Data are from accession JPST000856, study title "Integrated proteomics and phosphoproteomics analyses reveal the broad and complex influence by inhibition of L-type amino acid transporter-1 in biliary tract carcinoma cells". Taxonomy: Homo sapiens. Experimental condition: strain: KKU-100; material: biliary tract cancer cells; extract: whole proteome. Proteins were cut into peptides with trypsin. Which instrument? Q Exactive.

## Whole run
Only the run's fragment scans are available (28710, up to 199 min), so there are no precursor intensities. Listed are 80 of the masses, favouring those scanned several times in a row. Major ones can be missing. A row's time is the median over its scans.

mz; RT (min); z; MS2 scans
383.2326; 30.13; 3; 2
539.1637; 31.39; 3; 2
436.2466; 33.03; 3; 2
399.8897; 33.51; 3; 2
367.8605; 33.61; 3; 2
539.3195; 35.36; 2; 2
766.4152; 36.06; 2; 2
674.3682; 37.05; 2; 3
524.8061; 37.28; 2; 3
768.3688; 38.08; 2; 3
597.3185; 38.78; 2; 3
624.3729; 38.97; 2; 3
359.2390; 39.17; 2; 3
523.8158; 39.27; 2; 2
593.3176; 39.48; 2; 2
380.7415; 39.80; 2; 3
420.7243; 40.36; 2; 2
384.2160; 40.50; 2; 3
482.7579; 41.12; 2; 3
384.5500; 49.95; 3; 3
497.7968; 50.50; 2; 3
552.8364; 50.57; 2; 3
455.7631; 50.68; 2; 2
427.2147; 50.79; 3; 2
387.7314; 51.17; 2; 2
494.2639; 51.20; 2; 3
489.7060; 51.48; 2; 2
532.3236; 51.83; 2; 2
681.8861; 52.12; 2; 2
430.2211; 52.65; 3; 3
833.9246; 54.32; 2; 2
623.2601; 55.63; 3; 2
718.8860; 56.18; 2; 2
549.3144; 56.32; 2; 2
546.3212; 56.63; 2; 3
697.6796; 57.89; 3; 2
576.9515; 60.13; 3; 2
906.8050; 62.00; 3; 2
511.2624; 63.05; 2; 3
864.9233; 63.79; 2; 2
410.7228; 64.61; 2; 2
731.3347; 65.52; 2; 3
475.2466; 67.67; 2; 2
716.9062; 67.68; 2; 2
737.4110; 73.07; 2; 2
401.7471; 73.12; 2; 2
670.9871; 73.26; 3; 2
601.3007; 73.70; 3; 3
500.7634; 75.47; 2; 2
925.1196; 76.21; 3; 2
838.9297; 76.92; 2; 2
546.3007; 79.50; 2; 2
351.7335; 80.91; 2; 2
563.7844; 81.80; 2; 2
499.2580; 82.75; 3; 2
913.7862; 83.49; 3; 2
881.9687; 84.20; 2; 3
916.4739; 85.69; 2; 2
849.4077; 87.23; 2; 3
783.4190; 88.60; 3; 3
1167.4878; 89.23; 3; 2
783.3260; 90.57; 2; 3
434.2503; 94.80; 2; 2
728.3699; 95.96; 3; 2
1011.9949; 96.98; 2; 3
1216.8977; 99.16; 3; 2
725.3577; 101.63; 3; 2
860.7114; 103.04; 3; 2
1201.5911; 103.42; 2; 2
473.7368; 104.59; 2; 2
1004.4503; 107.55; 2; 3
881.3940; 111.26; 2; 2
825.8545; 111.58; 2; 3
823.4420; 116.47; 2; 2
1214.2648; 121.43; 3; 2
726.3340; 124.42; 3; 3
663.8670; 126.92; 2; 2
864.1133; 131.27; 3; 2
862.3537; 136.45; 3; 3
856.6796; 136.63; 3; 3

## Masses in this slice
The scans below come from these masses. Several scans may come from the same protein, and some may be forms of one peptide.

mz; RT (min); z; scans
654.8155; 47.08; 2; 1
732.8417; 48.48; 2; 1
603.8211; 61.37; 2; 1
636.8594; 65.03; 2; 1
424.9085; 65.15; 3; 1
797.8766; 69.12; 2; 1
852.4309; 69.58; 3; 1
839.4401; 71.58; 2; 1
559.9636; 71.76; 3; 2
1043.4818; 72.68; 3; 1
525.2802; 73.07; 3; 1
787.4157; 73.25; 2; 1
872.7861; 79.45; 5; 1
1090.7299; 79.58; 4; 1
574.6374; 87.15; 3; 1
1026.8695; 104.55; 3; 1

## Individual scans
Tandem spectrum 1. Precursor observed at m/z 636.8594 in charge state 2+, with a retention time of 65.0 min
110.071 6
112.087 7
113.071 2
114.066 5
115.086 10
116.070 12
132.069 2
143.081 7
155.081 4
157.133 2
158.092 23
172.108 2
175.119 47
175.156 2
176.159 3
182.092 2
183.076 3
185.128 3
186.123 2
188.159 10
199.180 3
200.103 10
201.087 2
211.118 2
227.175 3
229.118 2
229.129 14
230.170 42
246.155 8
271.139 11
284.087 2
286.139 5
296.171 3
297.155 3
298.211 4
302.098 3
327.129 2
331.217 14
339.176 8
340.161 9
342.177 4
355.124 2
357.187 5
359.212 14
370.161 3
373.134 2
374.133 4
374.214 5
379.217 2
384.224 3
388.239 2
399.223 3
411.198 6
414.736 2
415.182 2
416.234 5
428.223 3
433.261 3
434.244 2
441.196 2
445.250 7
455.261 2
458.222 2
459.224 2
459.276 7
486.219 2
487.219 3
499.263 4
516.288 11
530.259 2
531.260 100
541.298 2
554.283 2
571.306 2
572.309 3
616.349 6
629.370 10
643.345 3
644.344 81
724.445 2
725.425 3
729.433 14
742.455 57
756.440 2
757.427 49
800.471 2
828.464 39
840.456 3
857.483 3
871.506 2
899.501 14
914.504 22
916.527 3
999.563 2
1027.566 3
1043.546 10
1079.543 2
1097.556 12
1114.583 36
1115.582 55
Proposed sequence: [TMT6plex]-EGDLIAAQAR 0.99
From: Prelamin-A/C (LMNA, P02545)
Assignments: 112.087 -> imm. R-NH3 | 115.086 -> int AA-CO | 143.081 -> int AA | 157.133 -> int IA-CO | 158.092 -> y1-NH3 | 172.108 -> int AQ-CO | 175.119 -> y1 | 185.128 -> int IA | 199.180 -> int LI-CO | 200.103 -> int AQ | 227.175 -> int LI | 229.118 -> int DL | 229.129 -> y2-NH3 | 230.170 -> whole tag | 246.155 -> y2 | 271.139 -> int AAQ | 286.139 -> int GDL | 298.211 -> int LIA | 331.217 -> a1 | 342.177 -> int AAQA | 357.187 -> y3-NH3 | 359.212 -> b1 | 374.214 -> y3 | 384.224 -> int IAAQ | 388.239 -> a2 | 399.223 -> int GDLI | 416.234 -> b2 | 428.223 -> y4-NH3 | 445.250 -> y4 | 499.263 -> y5-NH3 | 516.288 -> y5 | 531.260 -> b3 | 616.349 -> a4 | 629.370 -> y6 | 644.344 -> b4 | 725.425 -> y7-NH3 | 729.433 -> a5 | 742.455 -> y7 | 757.427 -> b5 | 800.471 -> a6 | 828.464 -> b6 | 840.456 -> y8-NH3 | 857.483 -> y8 | 871.506 -> a7 | 899.501 -> b7 | 914.504 -> y9 | 999.563 -> a8 | 1027.566 -> b8

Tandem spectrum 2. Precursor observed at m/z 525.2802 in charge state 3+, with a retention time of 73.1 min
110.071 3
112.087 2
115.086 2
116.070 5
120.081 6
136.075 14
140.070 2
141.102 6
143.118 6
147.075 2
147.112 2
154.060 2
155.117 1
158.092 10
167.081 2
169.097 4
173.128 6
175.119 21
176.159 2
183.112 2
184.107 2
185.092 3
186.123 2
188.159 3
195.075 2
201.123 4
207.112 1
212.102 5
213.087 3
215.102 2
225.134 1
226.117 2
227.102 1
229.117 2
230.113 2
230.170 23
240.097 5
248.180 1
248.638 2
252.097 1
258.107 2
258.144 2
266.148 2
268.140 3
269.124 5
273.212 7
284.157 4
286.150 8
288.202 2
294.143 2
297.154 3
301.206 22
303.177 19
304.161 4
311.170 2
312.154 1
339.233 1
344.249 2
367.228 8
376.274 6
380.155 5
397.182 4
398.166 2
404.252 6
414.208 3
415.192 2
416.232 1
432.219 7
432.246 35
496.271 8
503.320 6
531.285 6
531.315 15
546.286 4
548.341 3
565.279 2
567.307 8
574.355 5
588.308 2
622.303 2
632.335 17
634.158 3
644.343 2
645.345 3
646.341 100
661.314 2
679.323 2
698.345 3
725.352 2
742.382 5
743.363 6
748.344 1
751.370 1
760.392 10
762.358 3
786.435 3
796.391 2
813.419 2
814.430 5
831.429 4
Proposed sequence: [TMT6plex]-AMVDPAQTVEQR 0.99
From: Carnitine O-palmitoyltransferase 1, liver isoform (CPT1A, P50416)
Assignments: 112.087 -> imm. R-NH3 | 141.102 -> int PA-CO | 158.092 -> y1-NH3 | 169.097 -> int PA | 173.128 -> int TV-CO | 175.119 -> y1 | 183.112 -> int TV-H2O | 185.092 -> int DP-CO | 201.123 -> int TV | 212.102 -> int QT-H2O | 213.087 -> int DP | 215.102 -> int VD | 229.117 -> int VE | 230.113 -> int QT | 230.170 -> whole tag | 240.097 -> int EQ-H2O | 258.107 -> int EQ | 266.148 -> y4²⁺ | 273.212 -> a1 | 286.150 -> y2-NH3 | 297.154 -> int PAQ | 301.206 -> b1 | 303.177 -> y2 | 312.154 -> int VDP | 404.252 -> a2 | 414.208 -> y3-H2O | 415.192 -> y3-NH3 | 432.219 -> y3 | 432.246 -> b2 | 503.320 -> a3 | 531.285 -> y4 | 531.315 -> b3 | 632.335 -> y5 | 646.341 -> b4 | 742.382 -> y6-H2O | 743.363 -> y6-NH3 | 760.392 -> y6 | 786.435 -> a6 | 813.419 -> y7-H2O | 814.430 -> b6 | 831.429 -> y7
Looks chimeric with: [TMT6plex]-HEAMITDLEER (3+, m/z 524.93): 304.161 -> y2 | 496.271 -> b2 | 546.286 -> y4 | 567.307 -> b3 | 661.314 -> y5 | 698.345 -> b4 | 762.358 -> y6

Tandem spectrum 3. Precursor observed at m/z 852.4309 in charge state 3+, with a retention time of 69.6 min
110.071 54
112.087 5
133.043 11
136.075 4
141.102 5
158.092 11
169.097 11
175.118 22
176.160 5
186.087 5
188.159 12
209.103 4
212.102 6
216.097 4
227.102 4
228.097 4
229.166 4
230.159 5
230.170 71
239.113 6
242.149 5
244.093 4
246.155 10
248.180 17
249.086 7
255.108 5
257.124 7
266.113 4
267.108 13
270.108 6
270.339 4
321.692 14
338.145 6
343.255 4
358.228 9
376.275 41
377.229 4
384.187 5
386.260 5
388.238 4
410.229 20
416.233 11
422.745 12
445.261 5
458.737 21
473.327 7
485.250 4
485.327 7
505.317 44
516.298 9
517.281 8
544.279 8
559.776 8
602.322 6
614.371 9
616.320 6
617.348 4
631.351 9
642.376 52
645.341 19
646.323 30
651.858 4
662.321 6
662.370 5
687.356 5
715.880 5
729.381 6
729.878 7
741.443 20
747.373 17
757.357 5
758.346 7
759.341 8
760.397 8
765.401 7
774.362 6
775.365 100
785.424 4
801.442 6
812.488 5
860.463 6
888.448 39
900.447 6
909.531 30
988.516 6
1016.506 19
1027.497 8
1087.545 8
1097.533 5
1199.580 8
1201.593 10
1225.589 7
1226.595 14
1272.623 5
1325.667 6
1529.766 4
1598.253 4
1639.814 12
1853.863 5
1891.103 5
Proposed sequence: [TMT6plex]-QSAERN[Deamidated]SNLVGAAHEELQQSR isolated at M+1 0.45 / [TMT6plex]-QSAERN[Deamidated]SN[Deamidated]LVGAAHEELQQSR 0.45
From: Prelamin-A/C (LMNA, P02545)
Assignments (best match): 110.071 -> imm. H | 112.087 -> imm. R-NH3 | 158.092 -> y1-NH3 | 175.118 -> y1 | 230.170 -> whole tag | 358.228 -> b1 | 445.261 -> b2 | 458.737 -> b6²⁺ | 516.298 -> b3 | 617.348 -> a4 | 631.351 -> y5 | 645.341 -> b4 | 729.381 -> b12²⁺ | 729.878 -> b12²⁺ 13C | 760.397 -> y6 | 801.442 -> b5 | 1097.533 -> y9 | 1225.589 -> y11 | 1226.595 -> y11 13C

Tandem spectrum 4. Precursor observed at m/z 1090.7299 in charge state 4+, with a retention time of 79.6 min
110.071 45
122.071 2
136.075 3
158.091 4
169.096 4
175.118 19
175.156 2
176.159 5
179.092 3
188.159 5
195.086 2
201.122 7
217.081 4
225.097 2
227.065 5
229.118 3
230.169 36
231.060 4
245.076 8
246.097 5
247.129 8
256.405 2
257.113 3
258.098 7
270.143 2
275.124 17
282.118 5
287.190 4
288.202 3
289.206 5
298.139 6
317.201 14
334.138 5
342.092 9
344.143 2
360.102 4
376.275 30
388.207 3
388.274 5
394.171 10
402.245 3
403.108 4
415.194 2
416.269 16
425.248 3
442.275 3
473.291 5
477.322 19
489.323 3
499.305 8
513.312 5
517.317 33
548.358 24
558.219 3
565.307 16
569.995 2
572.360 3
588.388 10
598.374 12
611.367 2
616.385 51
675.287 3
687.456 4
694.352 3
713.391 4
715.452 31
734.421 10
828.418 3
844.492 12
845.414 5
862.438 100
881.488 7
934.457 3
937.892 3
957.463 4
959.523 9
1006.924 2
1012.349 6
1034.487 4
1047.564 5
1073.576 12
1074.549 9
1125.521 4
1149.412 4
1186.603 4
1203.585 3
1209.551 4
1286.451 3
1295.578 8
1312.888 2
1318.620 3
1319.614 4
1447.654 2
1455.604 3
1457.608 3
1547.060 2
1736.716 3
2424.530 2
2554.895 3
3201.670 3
Proposed sequence: [TMT6plex]-SVTVVEDDEDEDGDDLLHHHHGSHC[Carbamidomethyl]SSSGDPAEYNLR 0.99
From: Prelamin-A/C (LMNA, P02545)
Assignments: 110.071 -> imm. H | 136.075 -> imm. Y | 158.091 -> y1-NH3 | 169.096 -> int PA | 175.118 -> y1 | 195.086 -> int HG | 201.122 -> int VT | 217.081 -> int ED-CO | 225.097 -> int SH | 227.065 -> int ED-H2O | 229.118 -> int VE | 230.169 -> whole tag | 231.060 -> int DD | 245.076 -> int ED | 247.129 -> int HH-CO | 275.124 -> int HH | 282.118 -> int HGS | 288.202 -> y2 | 289.206 -> a1 | 298.139 -> int PAE | 317.201 -> b1 | 342.092 -> int EDD-H2O | 344.143 -> int VED | 360.102 -> int EDD | 388.207 -> int LHH | 388.274 -> a2 | 402.245 -> y3 | 403.108 -> int DGDD | 416.269 -> b2 | 489.323 -> a3 | 499.305 -> b3-H2O | 517.317 -> b3 | 565.307 -> y4 | 588.388 -> a4 | 598.374 -> b4-H2O | 616.385 -> b4 | 687.456 -> a5 | 694.352 -> y5 | 715.452 -> b5 | 844.492 -> b6 | 845.414 -> y7-NH3 | 862.438 -> y7 | 959.523 -> b7 | 1034.487 -> y9 | 1074.549 -> b8 | 1203.585 -> b9 | 1295.578 -> y12 | 1318.620 -> b10 | 1319.614 -> b10 13C | 1447.654 -> b11 | 1455.604 -> y13 | 1736.716 -> y16

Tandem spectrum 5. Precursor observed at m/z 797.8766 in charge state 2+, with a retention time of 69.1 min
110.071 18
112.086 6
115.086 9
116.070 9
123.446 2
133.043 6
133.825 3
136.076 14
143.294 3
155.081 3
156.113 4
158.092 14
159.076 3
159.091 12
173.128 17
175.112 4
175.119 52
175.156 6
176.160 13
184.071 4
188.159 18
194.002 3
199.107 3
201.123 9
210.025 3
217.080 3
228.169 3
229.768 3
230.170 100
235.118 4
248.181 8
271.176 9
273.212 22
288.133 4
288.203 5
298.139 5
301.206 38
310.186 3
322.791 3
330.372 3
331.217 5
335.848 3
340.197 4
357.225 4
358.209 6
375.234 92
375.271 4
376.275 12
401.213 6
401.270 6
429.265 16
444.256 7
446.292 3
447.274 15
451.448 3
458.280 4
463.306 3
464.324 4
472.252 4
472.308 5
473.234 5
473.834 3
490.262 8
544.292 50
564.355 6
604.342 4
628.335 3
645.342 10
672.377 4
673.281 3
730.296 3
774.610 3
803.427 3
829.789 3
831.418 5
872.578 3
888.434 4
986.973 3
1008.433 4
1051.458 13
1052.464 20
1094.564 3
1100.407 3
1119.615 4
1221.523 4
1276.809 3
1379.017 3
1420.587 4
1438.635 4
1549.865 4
Proposed sequence: [TMT6plex]-AQN[Deamidated]TWGC[Carbamidomethyl]GN[Deamidated]SLR 0.99
From: Prelamin-A/C (LMNA, P02545)
Assignments: 112.086 -> imm. R-NH3 | 133.043 -> imm. C(cam) | 158.092 -> y1-NH3 | 159.091 -> imm. W | 173.128 -> int SL-CO | 175.119 -> y1 | 201.123 -> int SL | 217.080 -> int N[Deamidated]T | 230.170 -> whole tag | 271.176 -> y2-NH3 | 273.212 -> a1 | 288.133 -> int TW | 288.203 -> y2 | 301.206 -> b1 | 357.225 -> y3-H2O | 358.209 -> y3-NH3 | 375.234 -> y3 | 401.270 -> a2 | 429.265 -> b2 | 472.252 -> y4-H2O | 473.234 -> y4-NH3 | 490.262 -> y4 | 544.292 -> b3 | 645.342 -> b4 | 803.427 -> a5 | 831.418 -> b5 | 888.434 -> b6 | 1051.458 -> y9

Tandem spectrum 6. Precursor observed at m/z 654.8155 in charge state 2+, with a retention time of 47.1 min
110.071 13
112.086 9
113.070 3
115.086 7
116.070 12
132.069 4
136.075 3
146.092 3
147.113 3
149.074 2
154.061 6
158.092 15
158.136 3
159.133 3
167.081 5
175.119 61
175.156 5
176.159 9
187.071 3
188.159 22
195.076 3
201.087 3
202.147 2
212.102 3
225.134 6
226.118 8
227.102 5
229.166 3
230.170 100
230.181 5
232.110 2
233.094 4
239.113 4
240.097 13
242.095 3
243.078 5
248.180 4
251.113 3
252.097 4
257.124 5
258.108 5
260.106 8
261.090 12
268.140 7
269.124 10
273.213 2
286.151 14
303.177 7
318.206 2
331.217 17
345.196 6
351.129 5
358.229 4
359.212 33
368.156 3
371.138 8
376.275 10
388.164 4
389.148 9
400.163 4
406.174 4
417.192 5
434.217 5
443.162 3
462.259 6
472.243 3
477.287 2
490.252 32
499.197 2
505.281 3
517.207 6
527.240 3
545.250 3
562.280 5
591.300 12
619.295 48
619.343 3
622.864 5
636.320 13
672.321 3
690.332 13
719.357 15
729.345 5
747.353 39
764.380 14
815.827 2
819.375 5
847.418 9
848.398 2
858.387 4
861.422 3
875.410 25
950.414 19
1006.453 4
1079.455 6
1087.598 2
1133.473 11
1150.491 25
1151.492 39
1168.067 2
Proposed sequence: [TMT6plex]-EMEQQMQR 0.99
From: Carnitine O-palmitoyltransferase 1, liver isoform (CPT1A, P50416)
Assignments: 112.086 -> imm. R-NH3 | 158.092 -> y1-NH3 | 175.119 -> y1 | 230.170 -> whole tag | 286.151 -> y2-NH3 | 303.177 -> y2 | 331.217 -> a1 | 359.212 -> b1 | 371.138 -> int MEQ-H2O | 388.164 -> int QQM | 389.148 -> int MEQ | 417.192 -> y3-NH3 | 434.217 -> y3 | 462.259 -> a2 | 472.243 -> b2-H2O | 490.252 -> b2 | 517.207 -> int MEQQ | 545.250 -> y4-NH3 | 562.280 -> y4 | 591.300 -> a3 | 619.295 -> b3 | 690.332 -> y5 | 719.357 -> a4 | 729.345 -> b4-H2O | 747.353 -> b4 | 819.375 -> y6 | 847.418 -> a5 | 858.387 -> b5-NH3 | 875.410 -> b5 | 950.414 -> y7 | 1006.453 -> b6

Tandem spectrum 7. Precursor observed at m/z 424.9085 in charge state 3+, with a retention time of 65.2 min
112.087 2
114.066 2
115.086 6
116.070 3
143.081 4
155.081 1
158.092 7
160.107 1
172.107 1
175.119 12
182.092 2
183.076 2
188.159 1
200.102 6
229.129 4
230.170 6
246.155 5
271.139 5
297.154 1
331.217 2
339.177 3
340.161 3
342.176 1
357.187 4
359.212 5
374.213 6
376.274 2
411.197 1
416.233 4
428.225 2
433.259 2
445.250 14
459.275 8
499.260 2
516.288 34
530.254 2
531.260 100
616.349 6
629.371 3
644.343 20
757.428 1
The same neutral mass as scan 1, at another charge and at about the same time. Recurring here: scan 1's b4, b5, y1, y2, y3, y4, y5 and y6.
Proposed sequence: [TMT6plex]-EGDLIAAQAR 0.99
From: Prelamin-A/C (LMNA, P02545)
Assignments: 112.087 -> imm. R-NH3 | 115.086 -> int AA-CO | 143.081 -> int AA | 158.092 -> y1-NH3 | 172.107 -> int AQ-CO | 175.119 -> y1 | 200.102 -> int AQ | 229.129 -> y2-NH3 | 230.170 -> whole tag | 246.155 -> y2 | 271.139 -> int AAQ | 331.217 -> a1 | 342.176 -> int AAQA | 357.187 -> y3-NH3 | 359.212 -> b1 | 374.213 -> y3 | 416.233 -> b2 | 428.225 -> y4-NH3 | 445.250 -> y4 | 499.260 -> y5-NH3 | 516.288 -> y5 | 531.260 -> b3 | 616.349 -> a4 | 629.371 -> y6 | 644.343 -> b4 | 757.428 -> b5

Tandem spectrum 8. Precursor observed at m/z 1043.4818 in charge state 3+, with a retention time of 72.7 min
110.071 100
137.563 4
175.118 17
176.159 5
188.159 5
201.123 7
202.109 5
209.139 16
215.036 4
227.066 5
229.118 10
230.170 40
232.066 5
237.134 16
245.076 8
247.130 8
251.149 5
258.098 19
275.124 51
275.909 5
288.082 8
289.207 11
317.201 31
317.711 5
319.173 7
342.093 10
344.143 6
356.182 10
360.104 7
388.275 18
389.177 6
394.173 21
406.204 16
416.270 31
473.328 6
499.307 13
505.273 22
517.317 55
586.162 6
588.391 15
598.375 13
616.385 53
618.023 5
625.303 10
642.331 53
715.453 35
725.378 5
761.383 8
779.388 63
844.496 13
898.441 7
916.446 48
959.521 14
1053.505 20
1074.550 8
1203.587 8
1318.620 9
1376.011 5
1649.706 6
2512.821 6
Proposed sequence: [TMT6plex]-SVTVVEDDEDEDGDDLLHHHHVSGSR 0.99
From: a variant or close relative of Prelamin-A/C (LMNA, P02545)
Assignments: 110.071 -> imm. H | 175.118 -> y1 | 201.123 -> int VT | 209.139 -> int HV-CO | 227.066 -> int ED-H2O | 229.118 -> int VE | 230.170 -> whole tag | 237.134 -> int HV | 245.076 -> int ED | 247.130 -> int HH-CO | 251.149 -> int LH | 275.124 -> int HH | 288.082 -> int DGD | 289.207 -> a1 | 317.201 -> b1 | 319.173 -> y3 | 342.093 -> int EDD-H2O | 344.143 -> int VED | 360.104 -> int EDD | 388.275 -> a2 | 389.177 -> y4-NH3 | 406.204 -> y4 | 416.270 -> b2 | 499.307 -> b3-H2O | 505.273 -> y5 | 517.317 -> b3 | 588.391 -> a4 | 598.375 -> b4-H2O | 616.385 -> b4 | 625.303 -> y6-NH3 | 642.331 -> y6 | 715.453 -> b5 | 761.383 -> y7-H2O | 779.388 -> y7 | 844.496 -> b6 | 898.441 -> y8-H2O | 916.446 -> y8 | 959.521 -> b7 | 1053.505 -> y9 | 1074.550 -> b8 | 1203.587 -> b9 | 1318.620 -> b10

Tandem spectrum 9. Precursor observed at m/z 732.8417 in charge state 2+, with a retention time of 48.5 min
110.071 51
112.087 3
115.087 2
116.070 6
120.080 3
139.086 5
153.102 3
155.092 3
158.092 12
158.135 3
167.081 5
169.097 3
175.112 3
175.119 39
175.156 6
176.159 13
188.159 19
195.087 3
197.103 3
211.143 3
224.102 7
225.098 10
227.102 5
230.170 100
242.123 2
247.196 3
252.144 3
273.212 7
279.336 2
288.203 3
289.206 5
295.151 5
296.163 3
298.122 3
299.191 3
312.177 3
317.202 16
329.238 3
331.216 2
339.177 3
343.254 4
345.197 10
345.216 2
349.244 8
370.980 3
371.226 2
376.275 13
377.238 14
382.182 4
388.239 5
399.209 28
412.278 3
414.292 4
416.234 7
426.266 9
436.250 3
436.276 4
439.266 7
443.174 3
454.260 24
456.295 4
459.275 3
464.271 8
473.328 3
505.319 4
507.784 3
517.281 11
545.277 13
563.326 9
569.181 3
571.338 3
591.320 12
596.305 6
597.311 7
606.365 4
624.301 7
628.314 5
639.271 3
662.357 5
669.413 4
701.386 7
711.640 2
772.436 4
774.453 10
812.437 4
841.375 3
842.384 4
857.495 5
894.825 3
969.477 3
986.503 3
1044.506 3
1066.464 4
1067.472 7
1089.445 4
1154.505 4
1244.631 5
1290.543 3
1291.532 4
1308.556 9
Proposed sequence: [TMT6plex]-FSC[Carbamidomethyl]PETDSHR 0.98
From: Carnitine O-palmitoyltransferase 1, liver isoform (CPT1A, P50416)
Assignments: 110.071 -> imm. H | 112.087 -> imm. R-NH3 | 120.080 -> imm. F | 158.092 -> y1-NH3 | 175.119 -> y1 | 230.170 -> whole tag | 295.151 -> y2-NH3 | 312.177 -> y2 | 349.244 -> a1 | 377.238 -> b1 | 382.182 -> y3-NH3 | 399.209 -> y3 | 436.276 -> a2 | 443.174 -> int PETD | 464.271 -> b2 | 596.305 -> a3 | 624.301 -> b3 | 841.375 -> y7 | 1066.464 -> b7

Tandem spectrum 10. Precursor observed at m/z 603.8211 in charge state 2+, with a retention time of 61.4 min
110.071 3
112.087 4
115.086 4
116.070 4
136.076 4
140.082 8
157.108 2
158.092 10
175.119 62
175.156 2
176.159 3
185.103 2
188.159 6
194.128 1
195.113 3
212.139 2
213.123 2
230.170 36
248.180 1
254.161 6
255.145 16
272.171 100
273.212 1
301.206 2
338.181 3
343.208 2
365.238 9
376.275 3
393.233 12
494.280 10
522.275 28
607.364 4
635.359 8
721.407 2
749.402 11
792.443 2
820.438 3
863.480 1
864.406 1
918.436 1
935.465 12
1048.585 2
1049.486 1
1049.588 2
Proposed sequence: [TMT6plex]-YEINADPR 0.99
From: Trophoblast glycoprotein (TPBG, Q13641)
Assignments: 112.087 -> imm. R-NH3 | 136.076 -> imm. Y | 157.108 -> y1-H2O | 158.092 -> y1-NH3 | 175.119 -> y1 | 230.170 -> whole tag | 254.161 -> y2-H2O | 255.145 -> y2-NH3 | 272.171 -> y2 | 365.238 -> a1 | 393.233 -> b1 | 494.280 -> a2 | 522.275 -> b2 | 607.364 -> a3 | 635.359 -> b3 | 721.407 -> a4 | 749.402 -> b4 | 792.443 -> a5 | 820.438 -> b5 | 918.436 -> b6-NH3 | 935.465 -> b6

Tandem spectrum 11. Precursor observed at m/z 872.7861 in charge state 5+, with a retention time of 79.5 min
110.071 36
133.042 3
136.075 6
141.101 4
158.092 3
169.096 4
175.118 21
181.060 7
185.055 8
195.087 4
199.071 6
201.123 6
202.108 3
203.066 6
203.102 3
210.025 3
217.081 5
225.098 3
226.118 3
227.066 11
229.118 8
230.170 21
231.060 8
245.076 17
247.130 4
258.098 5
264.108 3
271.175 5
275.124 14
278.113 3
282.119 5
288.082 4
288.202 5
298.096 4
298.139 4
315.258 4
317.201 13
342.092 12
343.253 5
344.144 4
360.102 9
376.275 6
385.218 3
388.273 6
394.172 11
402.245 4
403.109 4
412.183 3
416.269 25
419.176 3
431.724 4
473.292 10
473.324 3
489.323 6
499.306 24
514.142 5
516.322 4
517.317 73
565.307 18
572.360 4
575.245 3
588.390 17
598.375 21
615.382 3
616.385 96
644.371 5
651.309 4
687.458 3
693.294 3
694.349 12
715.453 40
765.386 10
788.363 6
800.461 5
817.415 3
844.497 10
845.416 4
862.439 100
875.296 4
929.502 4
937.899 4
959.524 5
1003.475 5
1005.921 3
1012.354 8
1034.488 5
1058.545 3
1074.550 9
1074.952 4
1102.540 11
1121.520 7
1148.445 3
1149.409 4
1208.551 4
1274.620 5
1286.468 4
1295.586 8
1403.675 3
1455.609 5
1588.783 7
The same neutral mass as scan 4, at another charge and at about the same time. The peaks in common include scan 4's y2, y3, y4, y5, y7, y9, y12 and y13.
Proposed sequence: [TMT6plex]-SVTVVEDDEDEDGDDLLHHHHGSHC[Carbamidomethyl]SSSGDPAEYNLR 0.99
From: Prelamin-A/C (LMNA, P02545)
Assignments: 110.071 -> imm. H | 133.042 -> imm. C(cam) | 136.075 -> imm. Y | 141.101 -> int PA-CO | 158.092 -> y1-NH3 | 169.096 -> int PA | 175.118 -> y1 | 195.087 -> int HG | 201.123 -> int VT | 203.066 -> int DD-CO | 217.081 -> int ED-CO | 225.098 -> int SH | 227.066 -> int ED-H2O | 229.118 -> int VE | 230.170 -> whole tag | 231.060 -> int DD | 245.076 -> int ED | 247.130 -> int HH-CO | 264.108 -> int HGS-H2O | 271.175 -> y2-NH3 | 275.124 -> int HH | 278.113 -> int YN | 282.119 -> int HGS | 288.082 -> int DGD | 288.202 -> y2 | 298.096 -> int HC[Carbamidomethyl] | 298.139 -> int PAE | 317.201 -> b1 | 342.092 -> int EDD-H2O | 344.144 -> int VED | 360.102 -> int EDD | 385.218 -> y3-NH3 | 388.273 -> a2 | 402.245 -> y3 | 403.109 -> int DGDD | 412.183 -> int HHH | 416.269 -> b2 | 419.176 -> int HHGS | 431.724 -> y7²⁺ | 489.323 -> a3 | 499.306 -> b3-H2O | 517.317 -> b3 | 565.307 -> y4 | 575.245 -> int PAEYN | 588.390 -> a4 | 598.375 -> b4-H2O | 616.385 -> b4 | 687.458 -> a5 | 694.349 -> y5 | 715.453 -> b5 | 765.386 -> y6 | 844.497 -> b6 | 845.416 -> y7-NH3 | 862.439 -> y7 | 959.524 -> b7 | 1005.921 -> y18²⁺ | 1034.488 -> y9 | 1074.550 -> b8 | 1121.520 -> y10 | 1208.551 -> y11 | 1295.586 -> y12 | 1455.609 -> y13
Looks chimeric with: [TMT6plex]-LESEEEGVPSTAIR (2+, m/z 873.46): 644.371 -> y6 | 800.461 -> y8 | 817.415 -> b5 | 929.502 -> y9 | 1003.475 -> b7 | 1058.545 -> y10 | 1102.540 -> b8 | 1274.620 -> y12

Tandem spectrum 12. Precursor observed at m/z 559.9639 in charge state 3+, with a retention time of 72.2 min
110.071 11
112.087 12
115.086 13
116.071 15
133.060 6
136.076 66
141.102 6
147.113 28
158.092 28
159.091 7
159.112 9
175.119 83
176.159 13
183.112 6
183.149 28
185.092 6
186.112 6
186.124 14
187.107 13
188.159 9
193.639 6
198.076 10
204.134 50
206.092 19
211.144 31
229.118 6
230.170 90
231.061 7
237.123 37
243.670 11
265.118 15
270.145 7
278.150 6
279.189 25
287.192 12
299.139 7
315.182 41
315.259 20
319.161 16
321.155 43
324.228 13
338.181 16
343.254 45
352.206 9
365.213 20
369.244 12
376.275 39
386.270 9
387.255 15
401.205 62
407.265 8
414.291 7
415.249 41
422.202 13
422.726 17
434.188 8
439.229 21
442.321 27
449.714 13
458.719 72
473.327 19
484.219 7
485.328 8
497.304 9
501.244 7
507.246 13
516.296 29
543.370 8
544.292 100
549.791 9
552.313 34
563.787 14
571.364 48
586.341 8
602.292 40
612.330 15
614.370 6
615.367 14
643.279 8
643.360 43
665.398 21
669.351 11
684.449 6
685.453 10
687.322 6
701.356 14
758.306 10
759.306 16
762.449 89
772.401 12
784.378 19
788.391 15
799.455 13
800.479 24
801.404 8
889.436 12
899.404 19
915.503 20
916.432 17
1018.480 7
Proposed sequence: [TMT6plex]-RQN[Deamidated]GDDPLLTYR 0.98
From: Prelamin-A/C (LMNA, P02545)
Assignments: 112.087 -> imm. R-NH3 | 136.076 -> imm. Y | 158.092 -> y1-NH3 | 175.119 -> y1 | 193.639 -> b1²⁺ | 230.170 -> whole tag | 315.182 -> b3²⁺ | 321.155 -> y2-NH3 | 324.228 -> int PLL | 338.181 -> y2 | 386.270 -> b1 | 401.205 -> b5²⁺ | 422.202 -> y3-NH3 | 439.229 -> y3 | 449.714 -> b6-H2O²⁺ | 458.719 -> b6²⁺ | 497.304 -> b2-NH3 | 507.246 -> b7²⁺ | 552.313 -> y4 | 563.787 -> b8²⁺ | 612.330 -> b3-NH3 | 665.398 -> y5 | 669.351 -> b4-NH3 | 762.449 -> y6 | 784.378 -> b5-NH3 | 801.404 -> b5 | 899.404 -> b6-NH3 | 916.432 -> b6

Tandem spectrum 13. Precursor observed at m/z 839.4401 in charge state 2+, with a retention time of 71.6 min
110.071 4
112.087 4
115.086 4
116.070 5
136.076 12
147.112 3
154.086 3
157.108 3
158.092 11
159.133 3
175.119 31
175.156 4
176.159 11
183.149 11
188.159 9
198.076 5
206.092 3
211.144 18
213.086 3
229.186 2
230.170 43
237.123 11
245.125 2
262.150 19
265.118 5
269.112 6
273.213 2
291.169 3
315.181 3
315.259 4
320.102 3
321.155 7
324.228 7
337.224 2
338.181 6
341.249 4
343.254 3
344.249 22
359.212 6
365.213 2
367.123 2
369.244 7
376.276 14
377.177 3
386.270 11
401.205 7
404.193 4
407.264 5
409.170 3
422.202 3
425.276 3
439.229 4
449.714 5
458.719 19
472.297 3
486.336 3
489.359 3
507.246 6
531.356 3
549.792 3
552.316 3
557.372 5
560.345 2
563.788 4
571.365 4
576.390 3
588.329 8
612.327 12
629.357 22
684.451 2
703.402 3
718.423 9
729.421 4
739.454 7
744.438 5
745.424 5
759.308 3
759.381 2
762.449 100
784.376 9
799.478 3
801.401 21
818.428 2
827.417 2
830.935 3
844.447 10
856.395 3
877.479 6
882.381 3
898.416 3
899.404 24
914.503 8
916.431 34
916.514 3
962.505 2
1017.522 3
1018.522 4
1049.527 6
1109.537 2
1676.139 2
The same neutral mass as scan 12, at another charge. Recurring here: that scan's b6²⁺, b7²⁺, b8²⁺, y1, y2, y3, y4 and y6.
Proposed sequence: [TMT6plex]-RQN[Deamidated]GDDPLLTYR 0.98
From: Prelamin-A/C (LMNA, P02545)
Assignments: 112.087 -> imm. R-NH3 | 136.076 -> imm. Y | 157.108 -> y1-H2O | 158.092 -> y1-NH3 | 175.119 -> y1 | 183.149 -> int PL-CO | 211.144 -> int PL | 213.086 -> int DP | 230.170 -> whole tag | 237.123 -> int TY-CO | 265.118 -> int TY | 321.155 -> y2-NH3 | 324.228 -> int PLL | 338.181 -> y2 | 386.270 -> b1 | 422.202 -> y3-NH3 | 425.276 -> int PLLT | 439.229 -> y3 | 449.714 -> b6-H2O²⁺ | 458.719 -> b6²⁺ | 486.336 -> a2 | 507.246 -> b7²⁺ | 552.316 -> y4 | 563.788 -> b8²⁺ | 612.327 -> b3-NH3 | 629.357 -> b3 | 744.438 -> y6-H2O | 745.424 -> y6-NH3 | 762.449 -> y6 | 784.376 -> b5-NH3 | 801.401 -> b5 | 877.479 -> y7 | 898.416 -> b6-H2O | 899.404 -> b6-NH3 | 916.431 -> b6 | 1049.527 -> y9 | 1109.537 -> b8-NH3

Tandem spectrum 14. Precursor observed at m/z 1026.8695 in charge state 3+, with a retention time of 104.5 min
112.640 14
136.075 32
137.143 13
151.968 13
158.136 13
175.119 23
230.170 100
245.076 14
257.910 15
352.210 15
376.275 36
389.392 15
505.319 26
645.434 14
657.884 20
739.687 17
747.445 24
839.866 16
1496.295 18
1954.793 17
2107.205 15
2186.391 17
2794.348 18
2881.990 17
Proposed sequence: none found

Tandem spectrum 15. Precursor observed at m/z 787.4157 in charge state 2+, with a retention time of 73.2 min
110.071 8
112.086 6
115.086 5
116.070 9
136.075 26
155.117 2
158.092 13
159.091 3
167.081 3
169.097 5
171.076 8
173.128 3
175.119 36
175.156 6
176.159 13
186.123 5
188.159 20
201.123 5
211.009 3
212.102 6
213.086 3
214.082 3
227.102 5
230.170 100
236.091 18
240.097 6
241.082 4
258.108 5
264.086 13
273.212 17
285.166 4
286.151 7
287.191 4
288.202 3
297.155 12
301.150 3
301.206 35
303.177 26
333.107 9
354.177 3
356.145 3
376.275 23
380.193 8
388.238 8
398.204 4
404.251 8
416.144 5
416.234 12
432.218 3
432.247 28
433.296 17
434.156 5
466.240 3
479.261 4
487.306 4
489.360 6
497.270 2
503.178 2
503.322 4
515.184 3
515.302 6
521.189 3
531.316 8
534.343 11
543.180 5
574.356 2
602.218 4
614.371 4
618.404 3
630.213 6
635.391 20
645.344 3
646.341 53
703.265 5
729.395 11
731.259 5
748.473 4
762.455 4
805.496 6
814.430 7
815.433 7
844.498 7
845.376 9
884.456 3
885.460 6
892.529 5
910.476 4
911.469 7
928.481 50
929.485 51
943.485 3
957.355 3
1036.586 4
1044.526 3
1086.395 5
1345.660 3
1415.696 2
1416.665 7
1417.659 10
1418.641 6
Same neutral mass as scan 2, at another charge and at about the same time. Shared peaks include that scan's b1, b2, b3, b4, b6, y1, y2 and y3.
Proposed sequence: [TMT6plex]-AMVDPAQTVEQR 0.99
From: Carnitine O-palmitoyltransferase 1, liver isoform (CPT1A, P50416)
Assignments: 112.086 -> imm. R-NH3 | 158.092 -> y1-NH3 | 175.119 -> y1 | 230.170 -> whole tag | 273.212 -> a1 | 285.166 -> y2-H2O | 286.151 -> y2-NH3 | 297.155 -> int PAQ | 301.150 -> int AQT | 301.206 -> b1 | 303.177 -> y2 | 398.204 -> int PAQT | 404.251 -> a2 | 432.218 -> y3 | 432.247 -> b2 | 497.270 -> int PAQTV | 503.322 -> a3 | 531.316 -> b3 | 646.341 -> b4 | 814.430 -> b6 | 815.433 -> b6 13C | 910.476 -> y8-H2O | 928.481 -> y8 | 929.485 -> y8 13C

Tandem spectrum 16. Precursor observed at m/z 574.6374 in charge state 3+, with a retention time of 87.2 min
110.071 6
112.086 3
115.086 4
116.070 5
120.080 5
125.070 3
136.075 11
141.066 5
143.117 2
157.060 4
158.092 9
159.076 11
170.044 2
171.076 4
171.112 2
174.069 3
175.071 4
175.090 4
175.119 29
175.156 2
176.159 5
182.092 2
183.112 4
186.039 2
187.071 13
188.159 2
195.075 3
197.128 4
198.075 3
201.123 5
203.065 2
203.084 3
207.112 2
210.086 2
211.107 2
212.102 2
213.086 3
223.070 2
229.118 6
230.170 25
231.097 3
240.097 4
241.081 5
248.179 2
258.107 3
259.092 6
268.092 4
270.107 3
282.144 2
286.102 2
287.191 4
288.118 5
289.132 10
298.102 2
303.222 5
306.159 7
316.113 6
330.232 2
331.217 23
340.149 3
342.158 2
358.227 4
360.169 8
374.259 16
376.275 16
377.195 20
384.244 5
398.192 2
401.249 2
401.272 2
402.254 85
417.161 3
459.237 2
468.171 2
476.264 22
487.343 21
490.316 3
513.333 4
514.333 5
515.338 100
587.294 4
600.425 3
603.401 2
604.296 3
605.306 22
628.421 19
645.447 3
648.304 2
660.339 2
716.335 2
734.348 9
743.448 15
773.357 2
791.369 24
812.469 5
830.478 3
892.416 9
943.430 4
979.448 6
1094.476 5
Proposed sequence: [TMT6plex]-TALIN[Deamidated]STGEEVAMR 0.99
From: Prelamin-A/C (LMNA, P02545)
Assignments: 112.086 -> imm. R-NH3 | 141.066 -> int TG-H2O | 143.117 -> int VA-CO | 158.092 -> y1-NH3 | 159.076 -> int TG | 171.112 -> int VA | 175.071 -> int N[Deamidated]S-CO | 175.090 -> int AM-CO | 175.119 -> y1 | 187.071 -> int GE | 201.123 -> int IN[Deamidated]-CO | 203.065 -> int N[Deamidated]S | 203.084 -> int AM | 229.118 -> int IN[Deamidated] | 230.170 -> whole tag | 231.097 -> int EE-CO | 241.081 -> int EE-H2O | 259.092 -> int EE | 270.107 -> int TGE-H2O | 288.118 -> int TGE | 289.132 -> y2-NH3 | 298.102 -> int GEE-H2O | 303.222 -> a1 | 306.159 -> y2 | 316.113 -> int GEE | 331.217 -> b1 | 360.169 -> y3-NH3 | 374.259 -> a2 | 377.195 -> y3 | 384.244 -> b2-H2O | 402.254 -> b2 | 417.161 -> int TGEE | 459.237 -> y4-NH3 | 476.264 -> y4 | 487.343 -> a3 | 515.338 -> b3 | 587.294 -> y5-H2O | 600.425 -> a4 | 605.306 -> y5 | 628.421 -> b4 | 716.335 -> y6-H2O | 734.348 -> y6 | 743.448 -> b5 | 773.357 -> y7-H2O | 791.369 -> y7 | 812.469 -> b6-H2O | 830.478 -> b6 | 892.416 -> y8 | 979.448 -> y9 | 1094.476 -> y10

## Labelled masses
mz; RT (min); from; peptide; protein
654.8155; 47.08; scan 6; [TMT6plex]-EMEQQMQR; CPT1A
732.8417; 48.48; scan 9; [TMT6plex]-FSC[Carbamidomethyl]PETDSHR; CPT1A
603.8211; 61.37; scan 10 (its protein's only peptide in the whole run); [TMT6plex]-YEINADPR; TPBG (rests on one peptide)
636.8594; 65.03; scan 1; [TMT6plex]-EGDLIAAQAR; LMNA
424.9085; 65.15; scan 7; [TMT6plex]-EGDLIAAQAR; LMNA
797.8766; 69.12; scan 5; [TMT6plex]-AQN[Deamidated]TWGC[Carbamidomethyl]GN[Deamidated]SLR; LMNA
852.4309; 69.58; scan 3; [TMT6plex]-QSAERN[Deamidated]SNLVGAAHEELQQSR isolated at M+1 (uncertain); LMNA
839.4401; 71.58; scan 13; [TMT6plex]-RQN[Deamidated]GDDPLLTYR; LMNA
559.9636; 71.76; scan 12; [TMT6plex]-RQN[Deamidated]GDDPLLTYR; LMNA
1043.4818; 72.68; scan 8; [TMT6plex]-SVTVVEDDEDEDGDDLLHHHHVSGSR; a variant or close relative of LMNA
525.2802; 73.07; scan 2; [TMT6plex]-AMVDPAQTVEQR; CPT1A
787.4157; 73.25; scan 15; [TMT6plex]-AMVDPAQTVEQR; CPT1A
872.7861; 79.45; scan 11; [TMT6plex]-SVTVVEDDEDEDGDDLLHHHHGSHC[Carbamidomethyl]SSSGDPAEYNLR; LMNA
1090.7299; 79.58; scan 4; [TMT6plex]-SVTVVEDDEDEDGDDLLHHHHGSHC[Carbamidomethyl]SSSGDPAEYNLR; LMNA
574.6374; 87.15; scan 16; [TMT6plex]-TALIN[Deamidated]STGEEVAMR; LMNA
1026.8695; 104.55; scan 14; unlabelled; -

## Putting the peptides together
- Scans 1, 3, 4, 5, 7, 8, 11, 12, 13 and 16: 7 peptides of Prelamin-A/C (LMNA, P02545) or of its close relatives.
- Scans 2, 6, 9 and 15: 3 peptides of Carnitine O-palmitoyltransferase 1, liver isoform (CPT1A, P50416). These scans cover residues 358-365, 618-629 and 740-749 of its 773 residues.